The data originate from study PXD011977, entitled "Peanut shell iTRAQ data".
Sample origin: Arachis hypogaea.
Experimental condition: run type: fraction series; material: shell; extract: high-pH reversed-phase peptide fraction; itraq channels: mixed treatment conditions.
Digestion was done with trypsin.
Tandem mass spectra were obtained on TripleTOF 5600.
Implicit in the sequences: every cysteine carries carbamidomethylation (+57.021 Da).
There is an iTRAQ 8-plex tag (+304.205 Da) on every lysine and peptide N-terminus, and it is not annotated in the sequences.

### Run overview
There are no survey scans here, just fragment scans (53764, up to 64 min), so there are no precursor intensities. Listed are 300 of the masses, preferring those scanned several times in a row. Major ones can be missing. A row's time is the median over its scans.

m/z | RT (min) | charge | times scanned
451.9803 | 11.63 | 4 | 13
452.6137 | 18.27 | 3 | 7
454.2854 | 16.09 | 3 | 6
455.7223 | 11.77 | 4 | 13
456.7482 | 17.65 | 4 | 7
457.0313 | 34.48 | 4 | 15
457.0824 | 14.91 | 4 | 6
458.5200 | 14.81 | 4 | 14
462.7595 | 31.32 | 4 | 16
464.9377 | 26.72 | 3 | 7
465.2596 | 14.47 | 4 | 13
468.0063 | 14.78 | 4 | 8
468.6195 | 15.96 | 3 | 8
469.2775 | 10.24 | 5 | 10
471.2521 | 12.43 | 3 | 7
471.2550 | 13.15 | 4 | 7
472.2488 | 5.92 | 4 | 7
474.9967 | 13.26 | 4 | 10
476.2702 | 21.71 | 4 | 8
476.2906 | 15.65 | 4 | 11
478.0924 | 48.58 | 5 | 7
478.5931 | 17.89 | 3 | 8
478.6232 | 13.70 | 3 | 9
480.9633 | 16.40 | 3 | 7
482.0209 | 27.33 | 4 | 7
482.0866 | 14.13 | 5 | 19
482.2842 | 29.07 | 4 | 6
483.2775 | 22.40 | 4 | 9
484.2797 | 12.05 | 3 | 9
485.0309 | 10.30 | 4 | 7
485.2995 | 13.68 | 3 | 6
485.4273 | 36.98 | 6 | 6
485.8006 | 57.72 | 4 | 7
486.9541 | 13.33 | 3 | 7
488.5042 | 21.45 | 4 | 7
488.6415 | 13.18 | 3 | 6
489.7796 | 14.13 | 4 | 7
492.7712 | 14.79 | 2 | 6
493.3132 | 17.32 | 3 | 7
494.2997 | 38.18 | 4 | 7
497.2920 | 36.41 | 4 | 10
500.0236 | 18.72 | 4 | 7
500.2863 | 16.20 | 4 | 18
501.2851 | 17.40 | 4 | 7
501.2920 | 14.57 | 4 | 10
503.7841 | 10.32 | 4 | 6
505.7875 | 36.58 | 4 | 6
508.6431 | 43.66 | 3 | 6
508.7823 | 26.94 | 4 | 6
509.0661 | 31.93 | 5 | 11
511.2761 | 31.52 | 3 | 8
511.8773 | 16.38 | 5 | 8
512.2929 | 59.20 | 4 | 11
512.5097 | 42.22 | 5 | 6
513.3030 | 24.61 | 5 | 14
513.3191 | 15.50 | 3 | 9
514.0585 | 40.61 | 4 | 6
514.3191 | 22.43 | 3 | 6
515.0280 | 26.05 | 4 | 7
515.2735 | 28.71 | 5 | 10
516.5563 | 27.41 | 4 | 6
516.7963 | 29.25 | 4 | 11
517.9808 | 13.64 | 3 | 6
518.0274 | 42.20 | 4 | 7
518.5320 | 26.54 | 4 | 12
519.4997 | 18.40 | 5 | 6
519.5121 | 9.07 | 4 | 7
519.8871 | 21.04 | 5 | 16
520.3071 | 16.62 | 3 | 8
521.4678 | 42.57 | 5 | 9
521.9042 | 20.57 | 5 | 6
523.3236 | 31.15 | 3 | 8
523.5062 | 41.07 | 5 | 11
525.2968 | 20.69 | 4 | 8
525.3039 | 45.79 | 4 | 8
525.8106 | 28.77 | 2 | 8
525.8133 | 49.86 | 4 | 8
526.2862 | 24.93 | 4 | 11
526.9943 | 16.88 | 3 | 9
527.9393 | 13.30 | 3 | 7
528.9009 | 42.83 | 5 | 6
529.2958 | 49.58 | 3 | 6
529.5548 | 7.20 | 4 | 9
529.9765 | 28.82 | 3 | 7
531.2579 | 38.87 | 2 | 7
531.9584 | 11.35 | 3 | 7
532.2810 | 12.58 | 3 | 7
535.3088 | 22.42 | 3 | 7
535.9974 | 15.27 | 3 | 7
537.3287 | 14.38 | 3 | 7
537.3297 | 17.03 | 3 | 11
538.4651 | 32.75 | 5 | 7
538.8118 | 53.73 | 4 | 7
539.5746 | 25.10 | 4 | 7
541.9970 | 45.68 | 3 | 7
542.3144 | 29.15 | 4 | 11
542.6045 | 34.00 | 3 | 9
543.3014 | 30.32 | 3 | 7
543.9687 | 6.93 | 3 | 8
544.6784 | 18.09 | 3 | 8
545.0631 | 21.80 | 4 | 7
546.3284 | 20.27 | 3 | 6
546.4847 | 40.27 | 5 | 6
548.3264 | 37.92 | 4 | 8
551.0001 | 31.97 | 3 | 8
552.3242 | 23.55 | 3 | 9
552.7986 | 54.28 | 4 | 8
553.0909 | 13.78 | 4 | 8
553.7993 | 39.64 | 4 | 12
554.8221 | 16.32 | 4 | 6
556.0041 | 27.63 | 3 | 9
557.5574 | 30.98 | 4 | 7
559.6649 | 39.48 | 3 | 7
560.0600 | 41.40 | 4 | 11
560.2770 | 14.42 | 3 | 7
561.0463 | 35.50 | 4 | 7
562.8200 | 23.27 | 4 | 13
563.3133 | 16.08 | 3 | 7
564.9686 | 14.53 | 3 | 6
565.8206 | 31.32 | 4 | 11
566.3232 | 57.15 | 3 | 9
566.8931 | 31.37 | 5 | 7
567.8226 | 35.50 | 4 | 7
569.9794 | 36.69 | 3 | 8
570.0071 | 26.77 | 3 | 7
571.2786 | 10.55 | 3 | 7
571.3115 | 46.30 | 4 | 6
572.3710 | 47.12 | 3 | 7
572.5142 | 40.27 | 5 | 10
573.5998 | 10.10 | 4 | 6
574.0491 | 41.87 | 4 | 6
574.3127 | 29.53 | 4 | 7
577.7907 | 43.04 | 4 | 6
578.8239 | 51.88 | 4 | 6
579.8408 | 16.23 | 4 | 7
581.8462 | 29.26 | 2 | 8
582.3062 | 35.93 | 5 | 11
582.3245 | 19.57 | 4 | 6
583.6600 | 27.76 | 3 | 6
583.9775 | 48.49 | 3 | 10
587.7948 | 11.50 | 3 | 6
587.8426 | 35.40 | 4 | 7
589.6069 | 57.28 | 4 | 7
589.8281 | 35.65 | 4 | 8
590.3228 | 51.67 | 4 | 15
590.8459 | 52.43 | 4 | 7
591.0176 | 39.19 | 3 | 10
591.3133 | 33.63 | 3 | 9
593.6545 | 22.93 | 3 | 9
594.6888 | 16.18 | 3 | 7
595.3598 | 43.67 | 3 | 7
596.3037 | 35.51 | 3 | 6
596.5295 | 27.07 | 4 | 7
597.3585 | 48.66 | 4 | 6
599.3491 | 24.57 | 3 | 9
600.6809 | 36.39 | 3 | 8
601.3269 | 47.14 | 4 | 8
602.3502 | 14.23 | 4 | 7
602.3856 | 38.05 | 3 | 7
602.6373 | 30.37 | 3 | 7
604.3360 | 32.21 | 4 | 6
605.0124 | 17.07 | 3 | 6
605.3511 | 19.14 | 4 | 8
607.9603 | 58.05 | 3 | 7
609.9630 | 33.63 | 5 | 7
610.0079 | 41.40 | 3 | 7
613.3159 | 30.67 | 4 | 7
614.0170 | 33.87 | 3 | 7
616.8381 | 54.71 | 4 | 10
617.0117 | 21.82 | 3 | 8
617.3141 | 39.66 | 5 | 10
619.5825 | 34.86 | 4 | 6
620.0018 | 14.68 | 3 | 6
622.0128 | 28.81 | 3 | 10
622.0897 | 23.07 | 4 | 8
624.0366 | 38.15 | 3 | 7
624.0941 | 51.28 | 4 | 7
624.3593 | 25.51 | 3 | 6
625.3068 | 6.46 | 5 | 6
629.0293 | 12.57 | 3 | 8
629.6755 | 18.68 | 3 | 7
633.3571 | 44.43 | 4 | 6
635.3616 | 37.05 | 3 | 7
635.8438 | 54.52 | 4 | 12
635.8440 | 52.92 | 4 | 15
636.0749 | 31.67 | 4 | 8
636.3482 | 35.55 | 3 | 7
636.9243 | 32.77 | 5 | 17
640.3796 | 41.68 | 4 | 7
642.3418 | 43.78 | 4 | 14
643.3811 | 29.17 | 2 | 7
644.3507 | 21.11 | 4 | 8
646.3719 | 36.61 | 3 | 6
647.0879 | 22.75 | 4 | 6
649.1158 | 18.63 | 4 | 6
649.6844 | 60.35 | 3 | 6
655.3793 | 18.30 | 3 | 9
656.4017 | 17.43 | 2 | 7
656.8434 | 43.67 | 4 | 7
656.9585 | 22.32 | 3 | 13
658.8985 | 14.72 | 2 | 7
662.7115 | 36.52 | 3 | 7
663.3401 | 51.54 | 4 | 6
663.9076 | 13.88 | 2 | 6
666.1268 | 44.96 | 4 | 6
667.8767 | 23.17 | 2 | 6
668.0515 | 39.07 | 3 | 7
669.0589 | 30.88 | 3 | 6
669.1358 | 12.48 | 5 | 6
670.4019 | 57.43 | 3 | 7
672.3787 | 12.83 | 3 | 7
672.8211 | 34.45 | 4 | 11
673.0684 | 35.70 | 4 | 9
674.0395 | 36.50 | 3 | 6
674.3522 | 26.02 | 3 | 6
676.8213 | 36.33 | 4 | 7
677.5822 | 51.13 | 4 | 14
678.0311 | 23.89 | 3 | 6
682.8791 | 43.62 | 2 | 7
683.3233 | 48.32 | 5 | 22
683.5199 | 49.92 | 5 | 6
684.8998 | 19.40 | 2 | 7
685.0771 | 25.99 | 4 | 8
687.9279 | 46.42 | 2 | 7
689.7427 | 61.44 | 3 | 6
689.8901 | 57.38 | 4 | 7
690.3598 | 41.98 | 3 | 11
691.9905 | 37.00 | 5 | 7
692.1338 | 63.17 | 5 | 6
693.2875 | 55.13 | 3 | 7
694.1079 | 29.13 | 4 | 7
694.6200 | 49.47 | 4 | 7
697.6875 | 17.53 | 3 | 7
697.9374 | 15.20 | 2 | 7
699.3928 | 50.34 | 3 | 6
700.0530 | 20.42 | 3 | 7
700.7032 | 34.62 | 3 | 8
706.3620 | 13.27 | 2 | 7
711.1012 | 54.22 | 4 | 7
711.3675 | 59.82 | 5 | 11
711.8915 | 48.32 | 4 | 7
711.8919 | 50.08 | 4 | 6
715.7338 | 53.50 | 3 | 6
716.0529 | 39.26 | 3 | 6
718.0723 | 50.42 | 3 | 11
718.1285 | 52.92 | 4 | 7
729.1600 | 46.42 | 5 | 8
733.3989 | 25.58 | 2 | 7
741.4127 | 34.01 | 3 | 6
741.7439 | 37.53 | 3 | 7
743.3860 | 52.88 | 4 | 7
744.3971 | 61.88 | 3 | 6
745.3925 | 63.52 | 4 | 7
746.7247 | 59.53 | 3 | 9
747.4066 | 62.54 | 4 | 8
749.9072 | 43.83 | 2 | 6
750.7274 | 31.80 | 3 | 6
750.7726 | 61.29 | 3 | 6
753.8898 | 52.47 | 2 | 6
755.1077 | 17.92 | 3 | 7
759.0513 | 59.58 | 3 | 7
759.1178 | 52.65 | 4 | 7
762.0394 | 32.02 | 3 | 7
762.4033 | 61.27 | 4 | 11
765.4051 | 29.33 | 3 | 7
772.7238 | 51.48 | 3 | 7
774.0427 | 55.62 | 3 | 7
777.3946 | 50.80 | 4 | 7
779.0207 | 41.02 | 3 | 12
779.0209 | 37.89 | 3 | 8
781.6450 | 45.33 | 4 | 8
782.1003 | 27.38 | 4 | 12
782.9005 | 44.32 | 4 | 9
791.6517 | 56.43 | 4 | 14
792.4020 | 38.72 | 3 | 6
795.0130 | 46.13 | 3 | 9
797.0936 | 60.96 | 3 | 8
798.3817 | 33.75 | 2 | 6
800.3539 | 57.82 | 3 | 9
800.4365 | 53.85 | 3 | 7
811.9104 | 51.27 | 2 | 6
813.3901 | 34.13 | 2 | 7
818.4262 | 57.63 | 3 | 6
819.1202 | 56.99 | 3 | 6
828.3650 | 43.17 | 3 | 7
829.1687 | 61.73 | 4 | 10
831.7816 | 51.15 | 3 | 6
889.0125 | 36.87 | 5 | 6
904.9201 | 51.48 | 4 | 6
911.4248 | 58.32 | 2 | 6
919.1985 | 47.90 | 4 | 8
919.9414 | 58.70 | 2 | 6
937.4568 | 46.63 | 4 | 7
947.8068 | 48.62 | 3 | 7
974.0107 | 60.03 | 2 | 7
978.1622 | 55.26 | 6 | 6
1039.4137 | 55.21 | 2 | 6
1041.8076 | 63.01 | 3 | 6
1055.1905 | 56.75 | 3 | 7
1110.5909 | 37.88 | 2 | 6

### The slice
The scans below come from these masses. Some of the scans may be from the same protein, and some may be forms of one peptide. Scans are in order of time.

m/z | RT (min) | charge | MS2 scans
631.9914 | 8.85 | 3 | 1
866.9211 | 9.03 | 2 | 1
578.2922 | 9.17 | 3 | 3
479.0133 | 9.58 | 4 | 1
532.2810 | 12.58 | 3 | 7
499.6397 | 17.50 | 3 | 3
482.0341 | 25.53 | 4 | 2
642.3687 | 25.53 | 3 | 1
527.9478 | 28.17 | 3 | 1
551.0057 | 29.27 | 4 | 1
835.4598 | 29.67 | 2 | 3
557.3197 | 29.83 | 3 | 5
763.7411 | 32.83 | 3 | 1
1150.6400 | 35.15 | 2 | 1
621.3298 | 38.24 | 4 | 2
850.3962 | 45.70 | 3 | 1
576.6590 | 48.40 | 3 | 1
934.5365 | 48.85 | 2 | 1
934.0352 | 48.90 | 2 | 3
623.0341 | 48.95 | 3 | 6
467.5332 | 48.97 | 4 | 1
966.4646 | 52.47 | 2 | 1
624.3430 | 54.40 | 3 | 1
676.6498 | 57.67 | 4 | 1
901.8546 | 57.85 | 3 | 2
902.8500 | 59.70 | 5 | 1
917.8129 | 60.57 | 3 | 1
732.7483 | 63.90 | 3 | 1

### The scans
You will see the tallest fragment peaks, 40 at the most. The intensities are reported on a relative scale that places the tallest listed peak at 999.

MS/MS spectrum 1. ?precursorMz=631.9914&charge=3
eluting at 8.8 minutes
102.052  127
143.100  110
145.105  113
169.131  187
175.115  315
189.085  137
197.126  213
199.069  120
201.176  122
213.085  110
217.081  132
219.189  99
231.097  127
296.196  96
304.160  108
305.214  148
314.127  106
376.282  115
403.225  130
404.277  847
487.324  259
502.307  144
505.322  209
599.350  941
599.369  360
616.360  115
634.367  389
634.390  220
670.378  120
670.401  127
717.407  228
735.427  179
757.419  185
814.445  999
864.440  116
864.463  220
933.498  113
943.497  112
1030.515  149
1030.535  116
Peaks accounted for: 304.160 = y2 +ER, 403.225 = y3 +V, 502.307 = y4 +V, 599.350 = y5 +P, 670.378 = y6 +A, 757.419 = y7 +S, 814.445 = y8 +G, 943.497 = y9 +E, 1030.515 = y10 +S, 404.277 = b1 +V, 505.322 = b2 +T, 634.367 = b3 +E, 735.427 = b4 +T, 864.463 = b5 +E, 487.324 = b2-H2O, 616.360 = b3-H2O, 717.407 = b4-H2O, 933.498 = b6-H2O, 376.282 = a1, 169.131 = int(PV-CO), 189.085 = int(ES-CO), 197.126 = int(PV), 199.069 = int(ES-H2O), 213.085 = int(TE-H2O), 217.081 = int(ES), 231.097 = int(TE), 296.196 = int(PVV), 305.214 = tag ion
Possible identities:
1. VTETESEGSAPVVER - 0.99
From: MalT-like TPR region domain-containing protein (Ahy_A04g019521, A0A445DG49)

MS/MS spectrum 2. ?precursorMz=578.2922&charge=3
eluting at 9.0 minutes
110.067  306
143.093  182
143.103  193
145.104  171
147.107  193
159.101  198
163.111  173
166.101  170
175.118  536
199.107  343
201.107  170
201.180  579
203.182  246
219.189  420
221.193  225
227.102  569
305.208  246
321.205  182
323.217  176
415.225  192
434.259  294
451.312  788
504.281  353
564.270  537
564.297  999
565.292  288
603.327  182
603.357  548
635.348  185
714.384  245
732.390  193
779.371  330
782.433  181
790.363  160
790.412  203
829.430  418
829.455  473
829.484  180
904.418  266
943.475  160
Peaks accounted for: 175.118 = y1 +R, 504.281 = y4 +TID, 603.357 = y5 +V, 732.390 = y6 +E, 829.430 = y7 +P, 415.225 = y7^2+, 943.475 = y8 +N, 564.297 = b3 +GSD, 904.418 = b6 +PEN, 714.384 = y6-H2O
Possible identities:
1. GSDPENPEVTIDR - 0.99
From: Elongation factor G, chloroplastic (Ahy_B01g053859, A0A445ASQ8)

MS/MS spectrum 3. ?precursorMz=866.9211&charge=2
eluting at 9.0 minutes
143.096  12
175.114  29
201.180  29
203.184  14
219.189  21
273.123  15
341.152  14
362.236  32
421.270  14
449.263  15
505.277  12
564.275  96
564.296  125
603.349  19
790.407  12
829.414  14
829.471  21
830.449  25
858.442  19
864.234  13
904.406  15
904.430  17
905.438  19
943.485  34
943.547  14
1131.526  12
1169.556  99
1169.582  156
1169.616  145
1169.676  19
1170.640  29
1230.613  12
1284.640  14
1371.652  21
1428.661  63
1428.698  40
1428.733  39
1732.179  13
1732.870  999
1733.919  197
The same neutral mass as scan 2, in a different charge state and at about the same time. Recurring here: scan 2's b3, b6, y5 and y8.
Peaks accounted for: 603.349 = y5, 943.485 = y8 +NPE, 1169.582 = y10 +PE, 1371.652 = y12 +SD, 362.236 = b1 +G, 449.263 = b2 +S, 564.296 = b3 +D, 904.430 = b6 +PEN, 273.123 = y2-NH3, 421.270 = a2, 1732.870 = p
Possible identities:
1. GSDPENPEVTIDR - 0.99
From: Elongation factor G, chloroplastic (Ahy_B01g053859, A0A445ASQ8)

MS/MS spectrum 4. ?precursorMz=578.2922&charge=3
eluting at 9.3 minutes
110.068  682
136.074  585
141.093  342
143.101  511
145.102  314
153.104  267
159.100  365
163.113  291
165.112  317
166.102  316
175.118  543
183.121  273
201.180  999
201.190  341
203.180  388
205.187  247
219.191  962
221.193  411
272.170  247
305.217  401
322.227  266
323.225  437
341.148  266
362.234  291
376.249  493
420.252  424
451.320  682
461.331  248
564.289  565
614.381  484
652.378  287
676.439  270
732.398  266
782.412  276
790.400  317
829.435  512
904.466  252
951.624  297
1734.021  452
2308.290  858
The same precursor as scan 2 and at about the same time. The peaks in common include scan 2's b3, y1, y6 and y7.
Peaks accounted for: 175.118 = y1 +R, 732.398 = y6, 829.435 = y7 +P, 362.234 = b1 +G, 564.289 = b3 +SD, 790.400 = b5 +PE
Possible identities:
1. GSDPENPEVTIDR - 0.90
From: Elongation factor G, chloroplastic (Ahy_B01g053859, A0A445ASQ8)

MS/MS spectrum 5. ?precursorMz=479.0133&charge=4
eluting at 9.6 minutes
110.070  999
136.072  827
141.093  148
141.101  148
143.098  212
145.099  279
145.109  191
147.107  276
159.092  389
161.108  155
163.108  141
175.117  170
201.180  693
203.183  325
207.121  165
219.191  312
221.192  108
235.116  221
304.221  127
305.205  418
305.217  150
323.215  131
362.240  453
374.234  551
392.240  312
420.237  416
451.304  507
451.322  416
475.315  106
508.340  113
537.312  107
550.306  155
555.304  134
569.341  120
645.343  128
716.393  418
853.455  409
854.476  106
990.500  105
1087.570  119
Peaks accounted for: 175.117 = y1 +R, 645.343 = y5, 716.393 = y6 +A, 853.455 = y7 +H, 990.500 = y8 +H, 1087.570 = y9 +P, 392.240 = b1 +S, 555.304 = b2 +Y, 110.070 = Imm-H, 136.072 = Imm-Y
Possible identities:
1. SYLSAPHHAELVER - 0.99
From: MI domain-containing protein (Ahy_B01g054119, A0A445ATC1)

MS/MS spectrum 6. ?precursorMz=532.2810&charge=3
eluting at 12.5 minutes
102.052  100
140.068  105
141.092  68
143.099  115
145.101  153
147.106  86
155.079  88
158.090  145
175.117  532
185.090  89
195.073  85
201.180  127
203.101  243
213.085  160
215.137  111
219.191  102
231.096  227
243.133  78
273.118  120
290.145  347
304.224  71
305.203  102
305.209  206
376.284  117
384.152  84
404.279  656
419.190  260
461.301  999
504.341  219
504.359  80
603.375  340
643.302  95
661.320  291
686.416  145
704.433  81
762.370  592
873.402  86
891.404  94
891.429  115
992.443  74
Peaks accounted for: 175.117 = y1 +R, 290.145 = y2 +D, 419.190 = y3 +E, 661.320 = y5 +EL, 762.370 = y6 +T, 891.404 = y7 +E, 992.443 = y8 +T, 404.279 = b1 +V, 461.301 = b2 +G, 603.375 = b4 +AA, 704.433 = b5 +T, 158.090 = y1-NH3, 273.118 = y2-NH3, 643.302 = y5-H2O, 873.402 = y7-H2O, 686.416 = b5-H2O, 376.284 = a1, 504.341 = a3, 203.101 = int(TE-CO), 213.085 = int(TE-H2O), 215.137 = int(EL-CO), 231.096 = int(TE), 243.133 = int(EL)
Possible identities:
1. VGAATETELEDR - 0.99
From: RuBisCO large subunit-binding protein subunit alpha (Ahy_A03g016918, A0A445E4X3)

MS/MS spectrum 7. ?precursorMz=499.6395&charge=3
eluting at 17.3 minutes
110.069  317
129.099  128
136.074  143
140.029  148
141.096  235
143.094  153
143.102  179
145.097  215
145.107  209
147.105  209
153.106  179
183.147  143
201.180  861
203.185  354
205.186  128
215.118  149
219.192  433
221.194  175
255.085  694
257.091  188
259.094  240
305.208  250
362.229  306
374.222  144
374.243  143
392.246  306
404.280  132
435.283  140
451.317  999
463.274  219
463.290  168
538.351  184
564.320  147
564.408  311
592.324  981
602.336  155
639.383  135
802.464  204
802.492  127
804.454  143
Peaks accounted for: 451.317 = y1 +K, 564.408 = y2 +L, 392.246 = b1 +S, 463.274 = b2 +A, 592.324 = b3 +E, 802.464 = b5 +PL, 435.283 = a2, 564.320 = a3
Possible identities:
1. SAEPLMLK - 0.85
From: MI domain-containing protein (Ahy_B01g054119, A0A445ATC1)

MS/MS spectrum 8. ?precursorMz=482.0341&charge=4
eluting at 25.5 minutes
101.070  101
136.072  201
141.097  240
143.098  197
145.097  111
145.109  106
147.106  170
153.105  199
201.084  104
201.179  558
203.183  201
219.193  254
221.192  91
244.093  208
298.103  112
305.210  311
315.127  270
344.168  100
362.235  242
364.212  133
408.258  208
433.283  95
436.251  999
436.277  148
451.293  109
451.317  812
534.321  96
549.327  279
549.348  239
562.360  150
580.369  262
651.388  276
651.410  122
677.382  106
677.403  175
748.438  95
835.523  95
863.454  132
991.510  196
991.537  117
Peaks accounted for: 451.317 = y1 +K, 580.369 = y2 +E, 651.388 = y3 +A, 835.523 = y5 +AL, 436.251 = b1 +M, 549.327 = b2 +L, 677.403 = b3 +Q, 748.438 = b4 +A, 863.454 = b5 +D, 991.510 = b6 +Q, 562.360 = y2-H2O, 408.258 = a1, 244.093 = int(DQ), 315.127 = int(QAD), 101.070 = Imm-Q, 305.210 = tag ion
Possible identities:
1. MLQADQVALAEK - 0.99
From: N-alpha-acetyltransferase (Ahy_B09g094773, A0A444XCT0)

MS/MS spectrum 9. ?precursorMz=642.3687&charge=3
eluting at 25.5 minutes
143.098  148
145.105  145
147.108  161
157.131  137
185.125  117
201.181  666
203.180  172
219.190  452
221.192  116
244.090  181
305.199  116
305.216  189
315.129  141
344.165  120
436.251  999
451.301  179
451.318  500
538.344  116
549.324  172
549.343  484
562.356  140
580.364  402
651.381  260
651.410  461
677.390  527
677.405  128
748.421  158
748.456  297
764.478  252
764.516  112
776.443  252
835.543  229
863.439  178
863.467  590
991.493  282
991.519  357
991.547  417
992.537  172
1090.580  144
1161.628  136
Same neutral mass as scan 8, at another charge and at about the same time. Shared peaks include scan 8's b1, b3, b4, b5, b6, y1 and y2.
Peaks accounted for: 451.318 = y1 +K, 580.364 = y2 +E, 651.410 = y3 +A, 764.478 = y4 +L, 436.251 = b1 +M, 549.343 = b2 +L, 677.390 = b3 +Q, 748.421 = b4 +A, 863.467 = b5 +D, 991.519 = b6 +Q, 1090.580 = b7 +V, 1161.628 = b8 +A, 562.356 = y2-H2O, 315.129 = int(QAD)
Possible identities:
1. MLQADQVALAEK - 0.99
From: N-alpha-acetyltransferase (Ahy_B09g094773, A0A444XCT0)

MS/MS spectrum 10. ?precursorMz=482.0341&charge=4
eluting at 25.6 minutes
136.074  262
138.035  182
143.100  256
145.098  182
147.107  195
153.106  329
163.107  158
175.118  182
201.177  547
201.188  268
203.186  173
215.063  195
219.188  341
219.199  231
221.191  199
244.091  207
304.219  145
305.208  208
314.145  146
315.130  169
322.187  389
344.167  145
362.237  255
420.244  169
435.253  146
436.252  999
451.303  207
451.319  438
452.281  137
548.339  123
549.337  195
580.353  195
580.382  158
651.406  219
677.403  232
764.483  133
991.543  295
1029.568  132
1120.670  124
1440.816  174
Same precursor as scan 8 and at about the same time. The peaks in common include scan 8's b1, b2, b3 and y1.
Peaks accounted for: 451.319 = y1 +K, 580.353 = y2 +E, 651.406 = y3 +A, 764.483 = y4 +L, 436.252 = b1 +M, 549.337 = b2 +L, 677.403 = b3 +Q, 315.130 = int(QAD)
Possible identities:
1. MLQADQVALAEK - 0.99
From: N-alpha-acetyltransferase (Ahy_B09g094773, A0A444XCT0)

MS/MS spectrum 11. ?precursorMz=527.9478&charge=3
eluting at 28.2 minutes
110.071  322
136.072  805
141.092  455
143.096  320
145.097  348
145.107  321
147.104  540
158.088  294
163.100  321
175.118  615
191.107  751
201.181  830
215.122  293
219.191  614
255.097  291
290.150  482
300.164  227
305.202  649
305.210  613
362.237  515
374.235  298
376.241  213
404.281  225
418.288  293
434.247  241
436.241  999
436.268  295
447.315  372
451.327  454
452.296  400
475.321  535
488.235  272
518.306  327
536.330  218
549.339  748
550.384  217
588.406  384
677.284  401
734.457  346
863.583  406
Peaks accounted for: 175.118 = y1 +R, 290.150 = y2 +D, 677.284 = y6, 549.339 = b2 +MI, 305.210 = tag ion
Possible identities:
1. MILELNASDDR as its M+1 isotope - 0.50
From: AAA+ ATPase domain-containing protein (Ahy_Scaffold5g107798, A0A444WQ76), if the peptide is right

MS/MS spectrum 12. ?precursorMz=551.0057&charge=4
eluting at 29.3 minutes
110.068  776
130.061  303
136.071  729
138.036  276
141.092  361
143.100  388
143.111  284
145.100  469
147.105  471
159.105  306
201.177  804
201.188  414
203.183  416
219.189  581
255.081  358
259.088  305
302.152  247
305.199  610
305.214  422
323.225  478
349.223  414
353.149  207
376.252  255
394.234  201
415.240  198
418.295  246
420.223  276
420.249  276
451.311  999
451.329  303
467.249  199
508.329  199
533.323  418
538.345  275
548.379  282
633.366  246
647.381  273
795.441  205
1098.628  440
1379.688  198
Peaks accounted for: no assignments
Possible identities: no reliable match

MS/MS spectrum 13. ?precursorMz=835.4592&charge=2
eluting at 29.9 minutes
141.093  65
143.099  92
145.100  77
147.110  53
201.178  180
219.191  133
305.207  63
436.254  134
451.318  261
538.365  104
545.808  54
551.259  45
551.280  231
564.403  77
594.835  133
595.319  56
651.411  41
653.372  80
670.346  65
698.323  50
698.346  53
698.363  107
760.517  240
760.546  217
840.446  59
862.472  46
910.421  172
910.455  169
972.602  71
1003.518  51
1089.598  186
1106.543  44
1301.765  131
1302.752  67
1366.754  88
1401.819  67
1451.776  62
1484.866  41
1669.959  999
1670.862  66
Peaks accounted for: 451.318 = y1 +K, 564.403 = y2 +I, 760.517 = y4 +PV, 972.602 = y6 +PD, 436.254 = b1 +M, 551.280 = b2 +D, 698.346 = b3 +F, 910.421 = b5 +PD, 1106.543 = b7 +PV, 670.346 = a3
Possible identities:
1. MDFPDPVIK - 0.99
From: Elongation factor G, chloroplastic (Ahy_B01g053859, A0A445ASQ8)

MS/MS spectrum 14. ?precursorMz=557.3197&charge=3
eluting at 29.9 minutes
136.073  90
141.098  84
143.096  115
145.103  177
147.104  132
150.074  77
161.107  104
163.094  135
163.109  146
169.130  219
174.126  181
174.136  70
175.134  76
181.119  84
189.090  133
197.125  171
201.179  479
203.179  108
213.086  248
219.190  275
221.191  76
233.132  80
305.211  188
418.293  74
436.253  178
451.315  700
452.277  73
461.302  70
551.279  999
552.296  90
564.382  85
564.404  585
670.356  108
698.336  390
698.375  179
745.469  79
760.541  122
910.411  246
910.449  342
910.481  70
Same neutral mass as scan 13, at another charge and at about the same time. Shared peaks include that scan's b1, b2, b3, b5, y1 and y2.
Peaks accounted for: 451.315 = y1 +K, 564.404 = y2 +I, 436.253 = b1 +M, 551.279 = b2 +D, 698.336 = b3 +F, 910.411 = b5 +PD, 670.356 = a3, 213.086 = int(PD), 305.211 = tag ion
Possible identities:
1. MDFPDPVIK - 0.99
From: Elongation factor G, chloroplastic (Ahy_B01g053859, A0A445ASQ8)

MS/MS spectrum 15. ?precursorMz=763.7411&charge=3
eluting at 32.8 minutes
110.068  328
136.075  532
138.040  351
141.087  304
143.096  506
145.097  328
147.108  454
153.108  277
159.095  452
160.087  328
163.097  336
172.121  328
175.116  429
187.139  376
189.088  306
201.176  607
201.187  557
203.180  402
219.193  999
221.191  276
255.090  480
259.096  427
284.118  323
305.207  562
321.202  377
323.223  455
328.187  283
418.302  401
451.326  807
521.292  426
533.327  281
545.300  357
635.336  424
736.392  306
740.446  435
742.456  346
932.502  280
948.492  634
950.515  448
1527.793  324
Peaks accounted for: no assignments
Possible identities: unassigned

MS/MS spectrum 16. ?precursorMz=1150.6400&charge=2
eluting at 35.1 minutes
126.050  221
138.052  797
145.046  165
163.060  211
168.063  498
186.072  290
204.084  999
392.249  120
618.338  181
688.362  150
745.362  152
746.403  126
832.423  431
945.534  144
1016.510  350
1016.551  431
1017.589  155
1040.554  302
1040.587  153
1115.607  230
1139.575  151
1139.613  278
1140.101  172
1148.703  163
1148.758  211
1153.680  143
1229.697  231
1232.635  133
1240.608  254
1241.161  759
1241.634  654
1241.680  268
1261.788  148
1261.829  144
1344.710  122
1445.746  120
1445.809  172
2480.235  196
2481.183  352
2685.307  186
Peaks accounted for: no assignments
Possible identities: none found

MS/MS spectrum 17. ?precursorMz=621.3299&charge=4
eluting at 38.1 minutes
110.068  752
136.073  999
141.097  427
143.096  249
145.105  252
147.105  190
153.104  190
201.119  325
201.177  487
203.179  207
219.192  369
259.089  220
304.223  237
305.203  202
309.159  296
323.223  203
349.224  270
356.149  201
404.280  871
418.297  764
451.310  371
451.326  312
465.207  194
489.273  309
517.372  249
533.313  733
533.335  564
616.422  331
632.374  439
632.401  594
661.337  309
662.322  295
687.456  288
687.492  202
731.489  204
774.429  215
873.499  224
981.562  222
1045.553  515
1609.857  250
Peaks accounted for: 661.337 = y6, 774.429 = y7 +I, 873.499 = y8 +V, 1045.553 = y10 +GD, 404.280 = b1 +V, 533.335 = b2 +E, 632.401 = b3 +V, 1609.857 = b12, 356.149 = int(PEE)
Possible identities:
1. VEVVTPEEHLGDVIGDLNSR - 0.90
From: Elongation factor G, chloroplastic (Ahy_B01g053859, A0A445ASQ8)

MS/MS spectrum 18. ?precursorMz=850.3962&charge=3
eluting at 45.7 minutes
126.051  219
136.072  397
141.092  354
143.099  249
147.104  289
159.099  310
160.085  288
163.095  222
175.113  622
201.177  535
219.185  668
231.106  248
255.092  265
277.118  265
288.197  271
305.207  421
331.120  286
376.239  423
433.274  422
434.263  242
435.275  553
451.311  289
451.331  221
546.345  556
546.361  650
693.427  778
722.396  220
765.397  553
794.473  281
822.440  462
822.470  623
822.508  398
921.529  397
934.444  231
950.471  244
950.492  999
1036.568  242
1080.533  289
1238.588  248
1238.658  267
Peaks accounted for: 435.275 = y3 +FLR, 765.397 = y6 +TND, 950.471 = y8 +GQ, 433.274 = b2 +AG, 546.361 = b3 +L, 693.427 = b4 +F, 822.470 = b5 +E, 921.529 = b6 +V, 1036.568 = b7 +D, 794.473 = a5
Possible identities:
1. AGLFEVDSDMTEGQTNDFLR - 0.90
From: Pre-mRNA-splicing factor 18 (Ahy_A10g050892, A0A445BAS7)

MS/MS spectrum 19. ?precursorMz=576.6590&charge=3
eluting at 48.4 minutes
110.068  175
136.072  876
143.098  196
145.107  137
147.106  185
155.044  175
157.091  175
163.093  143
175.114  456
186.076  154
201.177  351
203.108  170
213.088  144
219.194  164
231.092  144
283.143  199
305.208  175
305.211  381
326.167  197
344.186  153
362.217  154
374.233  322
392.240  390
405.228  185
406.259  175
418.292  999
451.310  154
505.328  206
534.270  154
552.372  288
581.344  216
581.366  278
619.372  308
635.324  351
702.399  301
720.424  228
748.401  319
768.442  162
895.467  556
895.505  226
Peaks accounted for: 405.228 = y3 +MVR, 534.270 = y4 +E, 635.324 = y5 +T, 748.401 = y6 +L, 895.467 = y7 +F, 392.240 = b1 +S, 505.328 = b2 +I, 619.372 = b3 +N, 720.424 = b4 +T, 305.211 = tag ion
Possible identities:
1. SINTLFLTEMVR - 0.99
From: 4Fe-4S ferredoxin-type domain-containing protein (Ahy_B03g062463, A0A444ZUQ4)

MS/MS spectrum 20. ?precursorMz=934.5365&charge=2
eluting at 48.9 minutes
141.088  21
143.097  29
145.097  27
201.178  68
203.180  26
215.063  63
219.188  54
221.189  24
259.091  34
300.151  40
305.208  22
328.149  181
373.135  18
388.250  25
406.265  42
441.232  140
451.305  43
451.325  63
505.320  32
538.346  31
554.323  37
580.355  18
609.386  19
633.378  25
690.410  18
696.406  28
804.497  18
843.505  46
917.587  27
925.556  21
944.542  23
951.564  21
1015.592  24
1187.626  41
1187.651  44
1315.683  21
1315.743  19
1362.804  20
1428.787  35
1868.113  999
Peaks accounted for: 451.325 = y1 +K, 580.355 = y2 +E, 1362.804 = y9, 406.265 = b1 +T, 505.320 = b2 +V, 633.378 = b3 +Q, 690.410 = b4 +G, 925.556 = p-NH3^2+
Possible identities:
1. TVQGLIEELEK as its M+1 isotope - 0.40
From: RuBisCO large subunit-binding protein subunit alpha (Ahy_A03g016918, A0A445E4X3), if the peptide is right

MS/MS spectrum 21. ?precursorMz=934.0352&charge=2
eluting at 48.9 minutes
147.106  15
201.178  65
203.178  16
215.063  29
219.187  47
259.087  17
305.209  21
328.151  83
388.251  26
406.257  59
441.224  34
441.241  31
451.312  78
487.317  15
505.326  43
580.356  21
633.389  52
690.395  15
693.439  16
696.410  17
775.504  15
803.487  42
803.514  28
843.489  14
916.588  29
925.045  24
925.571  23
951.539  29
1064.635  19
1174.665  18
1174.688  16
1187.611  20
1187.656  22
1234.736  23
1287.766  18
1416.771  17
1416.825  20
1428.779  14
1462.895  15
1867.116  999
Peaks accounted for: 451.312 = y1 +K, 580.356 = y2 +E, 693.439 = y3 +L, 951.539 = y5 +EE, 1064.635 = y6 +I, 1234.736 = y8 +GL, 406.257 = b1 +T, 505.326 = b2 +V, 633.389 = b3 +Q, 803.487 = b5 +GL, 916.588 = b6 +I, 1174.665 = b8 +EE, 1287.766 = b9 +L, 1416.771 = b10 +E, 487.317 = b2-H2O, 925.045 = p-H2O^2+
Possible identities:
1. TVQGLIEELEK - 0.99
From: RuBisCO large subunit-binding protein subunit alpha (Ahy_A03g016918, A0A445E4X3)

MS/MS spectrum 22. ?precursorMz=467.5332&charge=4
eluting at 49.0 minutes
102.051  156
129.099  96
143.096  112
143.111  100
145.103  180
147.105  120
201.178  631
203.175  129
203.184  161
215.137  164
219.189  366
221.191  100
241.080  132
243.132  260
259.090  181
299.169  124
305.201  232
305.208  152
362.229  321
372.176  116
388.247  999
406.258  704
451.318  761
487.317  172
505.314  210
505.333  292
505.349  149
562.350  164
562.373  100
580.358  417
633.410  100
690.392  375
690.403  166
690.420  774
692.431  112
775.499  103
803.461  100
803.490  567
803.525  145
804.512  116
Same neutral mass as scan 21, in a different charge state and at about the same time. Recurring here: that scan's b1, b2, b5, y1 and y2.
Peaks accounted for: 451.318 = y1 +K, 580.358 = y2 +E, 406.258 = b1 +T, 505.333 = b2 +V, 690.403 = b4 +QG, 803.490 = b5 +L, 562.350 = y2-H2O, 487.317 = b2-H2O, 775.499 = a5, 299.169 = int(QGL), 372.176 = int(IEE)
Possible identities:
1. TVQGLIEELEK - 0.99
From: RuBisCO large subunit-binding protein subunit alpha (Ahy_A03g016918, A0A445E4X3)

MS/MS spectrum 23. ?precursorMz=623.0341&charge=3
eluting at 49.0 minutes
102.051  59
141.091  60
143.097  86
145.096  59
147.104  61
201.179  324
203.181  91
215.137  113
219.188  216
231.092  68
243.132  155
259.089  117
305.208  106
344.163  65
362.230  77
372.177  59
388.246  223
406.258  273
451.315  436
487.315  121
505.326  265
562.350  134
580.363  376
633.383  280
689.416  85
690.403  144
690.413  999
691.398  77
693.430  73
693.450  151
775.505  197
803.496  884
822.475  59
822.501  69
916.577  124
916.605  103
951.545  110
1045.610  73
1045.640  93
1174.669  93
Same neutral mass as scan 22, in a different charge state and at about the same time. The peaks in common include that scan's b1, b2, b4, b5, y1 and y2.
Peaks accounted for: 451.315 = y1 +K, 580.363 = y2 +E, 693.450 = y3 +L, 822.475 = y4 +E, 951.545 = y5 +E, 406.258 = b1 +T, 505.326 = b2 +V, 633.383 = b3 +Q, 690.413 = b4 +G, 803.496 = b5 +L, 916.577 = b6 +I, 1045.610 = b7 +E, 1174.669 = b8 +E, 562.350 = y2-H2O, 487.315 = b2-H2O, 372.177 = int(IEE)
Possible identities:
1. TVQGLIEELEK - 0.99
From: RuBisCO large subunit-binding protein subunit alpha (Ahy_A03g016918, A0A445E4X3)

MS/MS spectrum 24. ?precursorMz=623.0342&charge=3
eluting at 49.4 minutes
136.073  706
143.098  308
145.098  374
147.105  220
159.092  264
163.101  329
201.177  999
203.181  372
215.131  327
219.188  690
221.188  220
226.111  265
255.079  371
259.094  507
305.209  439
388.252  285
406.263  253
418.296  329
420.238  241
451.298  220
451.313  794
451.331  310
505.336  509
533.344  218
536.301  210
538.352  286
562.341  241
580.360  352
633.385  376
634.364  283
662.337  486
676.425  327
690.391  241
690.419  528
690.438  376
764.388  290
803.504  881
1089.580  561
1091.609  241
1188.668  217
Same precursor as scan 23 and at about the same time. Recurring here: that scan's b1, b2, b3, b4, b5, y1 and y2.
Peaks accounted for: 451.313 = y1 +K, 580.360 = y2 +E, 406.263 = b1 +T, 505.336 = b2 +V, 633.385 = b3 +Q, 690.419 = b4 +G, 803.504 = b5 +L, 562.341 = y2-H2O, 676.425 = y3-NH3
Possible identities:
1. TVQGLIEELEK - 0.99
From: RuBisCO large subunit-binding protein subunit alpha (Ahy_A03g016918, A0A445E4X3)

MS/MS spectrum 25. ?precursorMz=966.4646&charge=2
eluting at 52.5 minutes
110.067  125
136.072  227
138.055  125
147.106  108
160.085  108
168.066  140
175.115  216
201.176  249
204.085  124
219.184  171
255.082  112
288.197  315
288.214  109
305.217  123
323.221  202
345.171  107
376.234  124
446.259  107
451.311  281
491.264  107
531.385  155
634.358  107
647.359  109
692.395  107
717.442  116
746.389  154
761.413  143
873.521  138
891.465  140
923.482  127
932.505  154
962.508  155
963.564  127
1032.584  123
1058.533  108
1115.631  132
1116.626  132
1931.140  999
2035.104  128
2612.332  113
Peaks accounted for: no assignments
Possible identities: not identified

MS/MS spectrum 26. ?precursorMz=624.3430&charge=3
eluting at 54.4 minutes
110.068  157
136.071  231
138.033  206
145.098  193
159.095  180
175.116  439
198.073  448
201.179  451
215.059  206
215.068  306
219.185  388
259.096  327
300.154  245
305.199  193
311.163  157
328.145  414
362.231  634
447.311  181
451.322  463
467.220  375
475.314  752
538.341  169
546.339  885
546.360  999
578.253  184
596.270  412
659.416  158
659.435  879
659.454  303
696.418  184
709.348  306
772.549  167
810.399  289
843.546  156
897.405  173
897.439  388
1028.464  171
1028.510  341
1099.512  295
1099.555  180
Peaks accounted for: 175.116 = y1 +R, 467.220 = y3 +YE, 596.270 = y4 +E, 709.348 = y5 +L, 810.399 = y6 +T, 897.439 = y7 +S, 1028.464 = y8 +M, 1099.512 = y9 +A, 362.231 = b1 +G, 475.314 = b2 +I, 546.360 = b3 +A, 659.435 = b4 +L, 843.546 = b6 +LA, 578.253 = y4-H2O
Possible identities:
1. GIALLAMSTLEYER - 0.99
From: MalT-like TPR region domain-containing protein (Ahy_A04g019521, A0A445DG49)

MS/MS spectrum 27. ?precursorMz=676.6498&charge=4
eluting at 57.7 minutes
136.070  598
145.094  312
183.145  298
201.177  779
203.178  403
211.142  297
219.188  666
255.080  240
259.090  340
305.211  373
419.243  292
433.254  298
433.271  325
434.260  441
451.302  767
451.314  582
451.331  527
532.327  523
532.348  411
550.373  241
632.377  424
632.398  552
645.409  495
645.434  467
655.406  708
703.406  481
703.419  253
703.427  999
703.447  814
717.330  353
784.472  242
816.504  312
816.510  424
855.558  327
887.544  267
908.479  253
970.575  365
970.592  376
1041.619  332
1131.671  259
Peaks accounted for: 451.314 = y1 +K, 433.271 = b1 +Q, 532.348 = b2 +V, 645.434 = b3 +L, 855.558 = b5 +PL, 305.211 = tag ion
Possible identities:
1. QVLPLVEQLPPLYMDLVK - 0.90
From: Uncharacterized protein (Ahy_B01g051425, A0A445ALZ0)
Probably mixed in: EVVAIATAALEGFK/3 at m/z 676.40, with 655.406 = y3, 703.427 = b4, 816.510 = b5, 887.544 = b6

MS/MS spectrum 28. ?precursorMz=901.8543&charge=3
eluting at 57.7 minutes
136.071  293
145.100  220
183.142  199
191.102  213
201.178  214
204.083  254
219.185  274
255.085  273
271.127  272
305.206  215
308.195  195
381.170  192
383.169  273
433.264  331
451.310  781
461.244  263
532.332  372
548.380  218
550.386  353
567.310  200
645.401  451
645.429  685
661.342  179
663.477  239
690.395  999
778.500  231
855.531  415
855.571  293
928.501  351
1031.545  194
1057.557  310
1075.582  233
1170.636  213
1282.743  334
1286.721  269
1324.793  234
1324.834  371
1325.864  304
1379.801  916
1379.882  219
The same neutral mass as scan 27, in a different charge state and at about the same time. Shared peaks include that scan's b1, b3, b5 and y1.
Peaks accounted for: 451.310 = y1 +K, 550.386 = y2 +V, 663.477 = y3 +L, 778.500 = y4 +D, 1282.743 = y8, 1379.801 = y9 +P, 690.395 = y9^2+, 433.264 = b1 +Q, 532.332 = b2 +V, 645.429 = b3 +L, 855.571 = b5 +PL, 1324.834 = b9, 308.195 = int(LPP)
Possible identities:
1. QVLPLVEQLPPLYMDLVK - 0.99
From: Uncharacterized protein (Ahy_B01g051425, A0A445ALZ0)

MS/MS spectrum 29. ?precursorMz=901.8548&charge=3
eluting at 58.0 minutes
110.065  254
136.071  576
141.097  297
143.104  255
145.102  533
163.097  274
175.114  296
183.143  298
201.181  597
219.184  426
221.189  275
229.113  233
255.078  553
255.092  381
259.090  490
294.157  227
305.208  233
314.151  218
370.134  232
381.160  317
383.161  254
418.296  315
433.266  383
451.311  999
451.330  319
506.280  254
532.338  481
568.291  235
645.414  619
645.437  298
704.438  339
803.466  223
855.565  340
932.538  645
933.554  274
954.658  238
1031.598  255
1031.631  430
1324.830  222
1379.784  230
The same precursor as scan 28 and at about the same time. Recurring here: scan 28's b1, b2, b3, b5, b9, y1 and y9.
Peaks accounted for: 451.311 = y1 +K, 1379.784 = y9, 433.266 = b1 +Q, 532.338 = b2 +V, 645.414 = b3 +L, 855.565 = b5 +PL, 1324.830 = b9
Possible identities:
1. QVLPLVEQLPPLYMDLVK - 0.90
From: Uncharacterized protein (Ahy_B01g051425, A0A445ALZ0)

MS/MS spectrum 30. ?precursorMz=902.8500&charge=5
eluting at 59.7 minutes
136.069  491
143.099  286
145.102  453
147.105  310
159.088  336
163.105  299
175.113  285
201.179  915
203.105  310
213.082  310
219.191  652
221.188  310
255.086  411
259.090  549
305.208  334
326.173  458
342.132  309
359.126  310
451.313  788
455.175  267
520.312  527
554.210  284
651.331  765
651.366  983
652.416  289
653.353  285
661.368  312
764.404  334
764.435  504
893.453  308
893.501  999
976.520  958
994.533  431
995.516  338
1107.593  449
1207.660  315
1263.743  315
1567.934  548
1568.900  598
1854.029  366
Peaks accounted for: 451.313 = y1 +K, 1567.934 = y8, 661.368 = y12^3+, 520.312 = b2 +SQ, 764.435 = b4 +MI, 893.453 = b5 +E, 994.533 = b6 +T, 1107.593 = b7 +I, 976.520 = b6-H2O, 326.173 = int(VEP), 342.132 = int(EPD)
Possible identities:
1. SQMIETIVELDDQAMENYLEGVEPDEETIKK as its M+1 isotope - 0.45
2. SQMIETIVELDDQAMEN[Deamidated]YLEGVEPDEETIKK - 0.35
3. SQMIETIVELDDQ[Deamidated]AMENYLEGVEPDEETIKK - 0.10
From: Elongation factor G, chloroplastic (Ahy_B01g053859, A0A445ASQ8)

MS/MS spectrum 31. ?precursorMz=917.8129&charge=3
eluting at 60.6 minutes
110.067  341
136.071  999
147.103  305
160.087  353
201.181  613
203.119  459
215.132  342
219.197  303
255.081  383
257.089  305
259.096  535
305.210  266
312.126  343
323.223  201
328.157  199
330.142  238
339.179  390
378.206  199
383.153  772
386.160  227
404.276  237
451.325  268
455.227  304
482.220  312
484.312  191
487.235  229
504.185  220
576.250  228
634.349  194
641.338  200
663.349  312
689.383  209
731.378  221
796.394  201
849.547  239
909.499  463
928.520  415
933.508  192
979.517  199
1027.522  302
Peaks accounted for: no assignments
Possible identities: no reliable match

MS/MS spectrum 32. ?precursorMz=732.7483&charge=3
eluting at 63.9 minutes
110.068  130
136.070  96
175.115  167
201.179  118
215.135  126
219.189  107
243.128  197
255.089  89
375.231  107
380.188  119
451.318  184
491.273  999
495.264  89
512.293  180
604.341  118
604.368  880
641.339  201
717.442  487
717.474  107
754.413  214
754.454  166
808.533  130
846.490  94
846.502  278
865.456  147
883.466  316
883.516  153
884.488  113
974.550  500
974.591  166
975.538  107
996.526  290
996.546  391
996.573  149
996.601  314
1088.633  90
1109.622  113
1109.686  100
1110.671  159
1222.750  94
Peaks accounted for: 375.231 = y3 +SIR, 512.293 = y4 +H, 641.339 = y5 +E, 754.413 = y6 +L, 883.466 = y7 +E, 996.546 = y8 +L, 1109.622 = y9 +I, 491.273 = b2 +AD, 604.368 = b3 +I, 717.442 = b4 +L, 846.490 = b5 +E, 974.550 = b6 +Q, 495.264 = y4-NH3, 865.456 = y7-H2O
Possible identities:
1. ADILEQLILELEHSIR - 0.99
From: N-alpha-acetyltransferase (Ahy_B09g094773, A0A444XCT0)

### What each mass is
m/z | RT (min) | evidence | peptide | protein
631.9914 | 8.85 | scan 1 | VTETESEGSAPVVER | MalT-like TPR region domain-containing protein (A0A445DG49)
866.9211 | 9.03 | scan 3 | GSDPENPEVTIDR | Elongation factor G, chloroplastic (A0A445ASQ8)
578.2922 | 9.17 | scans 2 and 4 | GSDPENPEVTIDR | Elongation factor G, chloroplastic (A0A445ASQ8)
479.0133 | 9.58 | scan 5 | SYLSAPHHAELVER | MI domain-containing protein (A0A445ATC1)
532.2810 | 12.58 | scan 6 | VGAATETELEDR | RuBisCO large subunit-binding protein subunit alpha (A0A445E4X3)
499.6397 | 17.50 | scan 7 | SAEPLMLK | MI domain-containing protein (A0A445ATC1)
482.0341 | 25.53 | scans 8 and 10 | MLQADQVALAEK | N-alpha-acetyltransferase (A0A444XCT0)
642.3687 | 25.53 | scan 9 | MLQADQVALAEK | N-alpha-acetyltransferase (A0A444XCT0)
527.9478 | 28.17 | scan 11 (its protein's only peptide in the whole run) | MILELNASDDR as its M+1 isotope (uncertain) | AAA+ ATPase domain-containing protein (A0A444WQ76), if the peptide is right (rests on one peptide)
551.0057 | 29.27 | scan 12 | unlabelled | -
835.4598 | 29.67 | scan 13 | MDFPDPVIK | Elongation factor G, chloroplastic (A0A445ASQ8)
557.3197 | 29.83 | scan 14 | MDFPDPVIK | Elongation factor G, chloroplastic (A0A445ASQ8)
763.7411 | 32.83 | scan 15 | unlabelled | -
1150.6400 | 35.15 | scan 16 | unlabelled | -
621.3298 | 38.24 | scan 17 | VEVVTPEEHLGDVIGDLNSR | Elongation factor G, chloroplastic (A0A445ASQ8)
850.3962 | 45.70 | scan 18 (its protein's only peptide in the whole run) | AGLFEVDSDMTEGQTNDFLR | Pre-mRNA-splicing factor 18 (A0A445BAS7) (rests on one peptide)
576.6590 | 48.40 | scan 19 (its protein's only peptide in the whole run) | SINTLFLTEMVR | 4Fe-4S ferredoxin-type domain-containing protein (A0A444ZUQ4) (rests on one peptide)
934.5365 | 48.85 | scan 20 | TVQGLIEELEK as its M+1 isotope (only a guess) | RuBisCO large subunit-binding protein subunit alpha (A0A445E4X3), if the peptide is right
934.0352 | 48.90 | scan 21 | TVQGLIEELEK | RuBisCO large subunit-binding protein subunit alpha (A0A445E4X3)
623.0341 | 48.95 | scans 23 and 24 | TVQGLIEELEK | RuBisCO large subunit-binding protein subunit alpha (A0A445E4X3)
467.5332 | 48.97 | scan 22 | TVQGLIEELEK | RuBisCO large subunit-binding protein subunit alpha (A0A445E4X3)
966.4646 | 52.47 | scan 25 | unlabelled | -
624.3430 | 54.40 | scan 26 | GIALLAMSTLEYER | MalT-like TPR region domain-containing protein (A0A445DG49)
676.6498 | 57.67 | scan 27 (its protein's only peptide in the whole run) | QVLPLVEQLPPLYMDLVK | Uncharacterized protein (A0A445ALZ0) (rests on one peptide)
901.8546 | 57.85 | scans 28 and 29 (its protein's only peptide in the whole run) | QVLPLVEQLPPLYMDLVK | Uncharacterized protein (A0A445ALZ0) (rests on one peptide)
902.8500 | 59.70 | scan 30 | SQMIETIVELDDQAMENYLEGVEPDEETIKK as its M+1 isotope (uncertain) | Elongation factor G, chloroplastic (A0A445ASQ8)
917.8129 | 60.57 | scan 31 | unlabelled | -
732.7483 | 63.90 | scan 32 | ADILEQLILELEHSIR | N-alpha-acetyltransferase (A0A444XCT0)

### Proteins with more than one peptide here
- Scans 1 and 26: 2 peptides of MalT-like TPR region domain-containing protein (Ahy_A04g019521, A0A445DG49). These scans cover residues 111-124 and 361-375 of its 451 residues.
- Scans 2, 3, 4, 13, 14, 17 and 30: 4 peptides of Elongation factor G, chloroplastic (Ahy_B01g053859, A0A445ASQ8). These scans cover residues 297-327, 374-386, 486-494 and 692-711 of its 781 residues.
- Scans 5 and 7: 2 peptides of MI domain-containing protein (Ahy_B01g054119, A0A445ATC1). These scans cover residues 263-276 and 338-345 of its 954 residues.
- Scans 6, 21, 22, 23 and 24: 2 peptides of RuBisCO large subunit-binding protein subunit alpha (Ahy_A03g016918, A0A445E4X3). These scans cover residues 239-249 and 497-508 of its 658 residues. Scan 20 may belong here too.
- Scans 8, 9, 10 and 32: 2 peptides of N-alpha-acetyltransferase (Ahy_B09g094773, A0A444XCT0). These scans cover residues 347-362 and 458-469 of its 901 residues.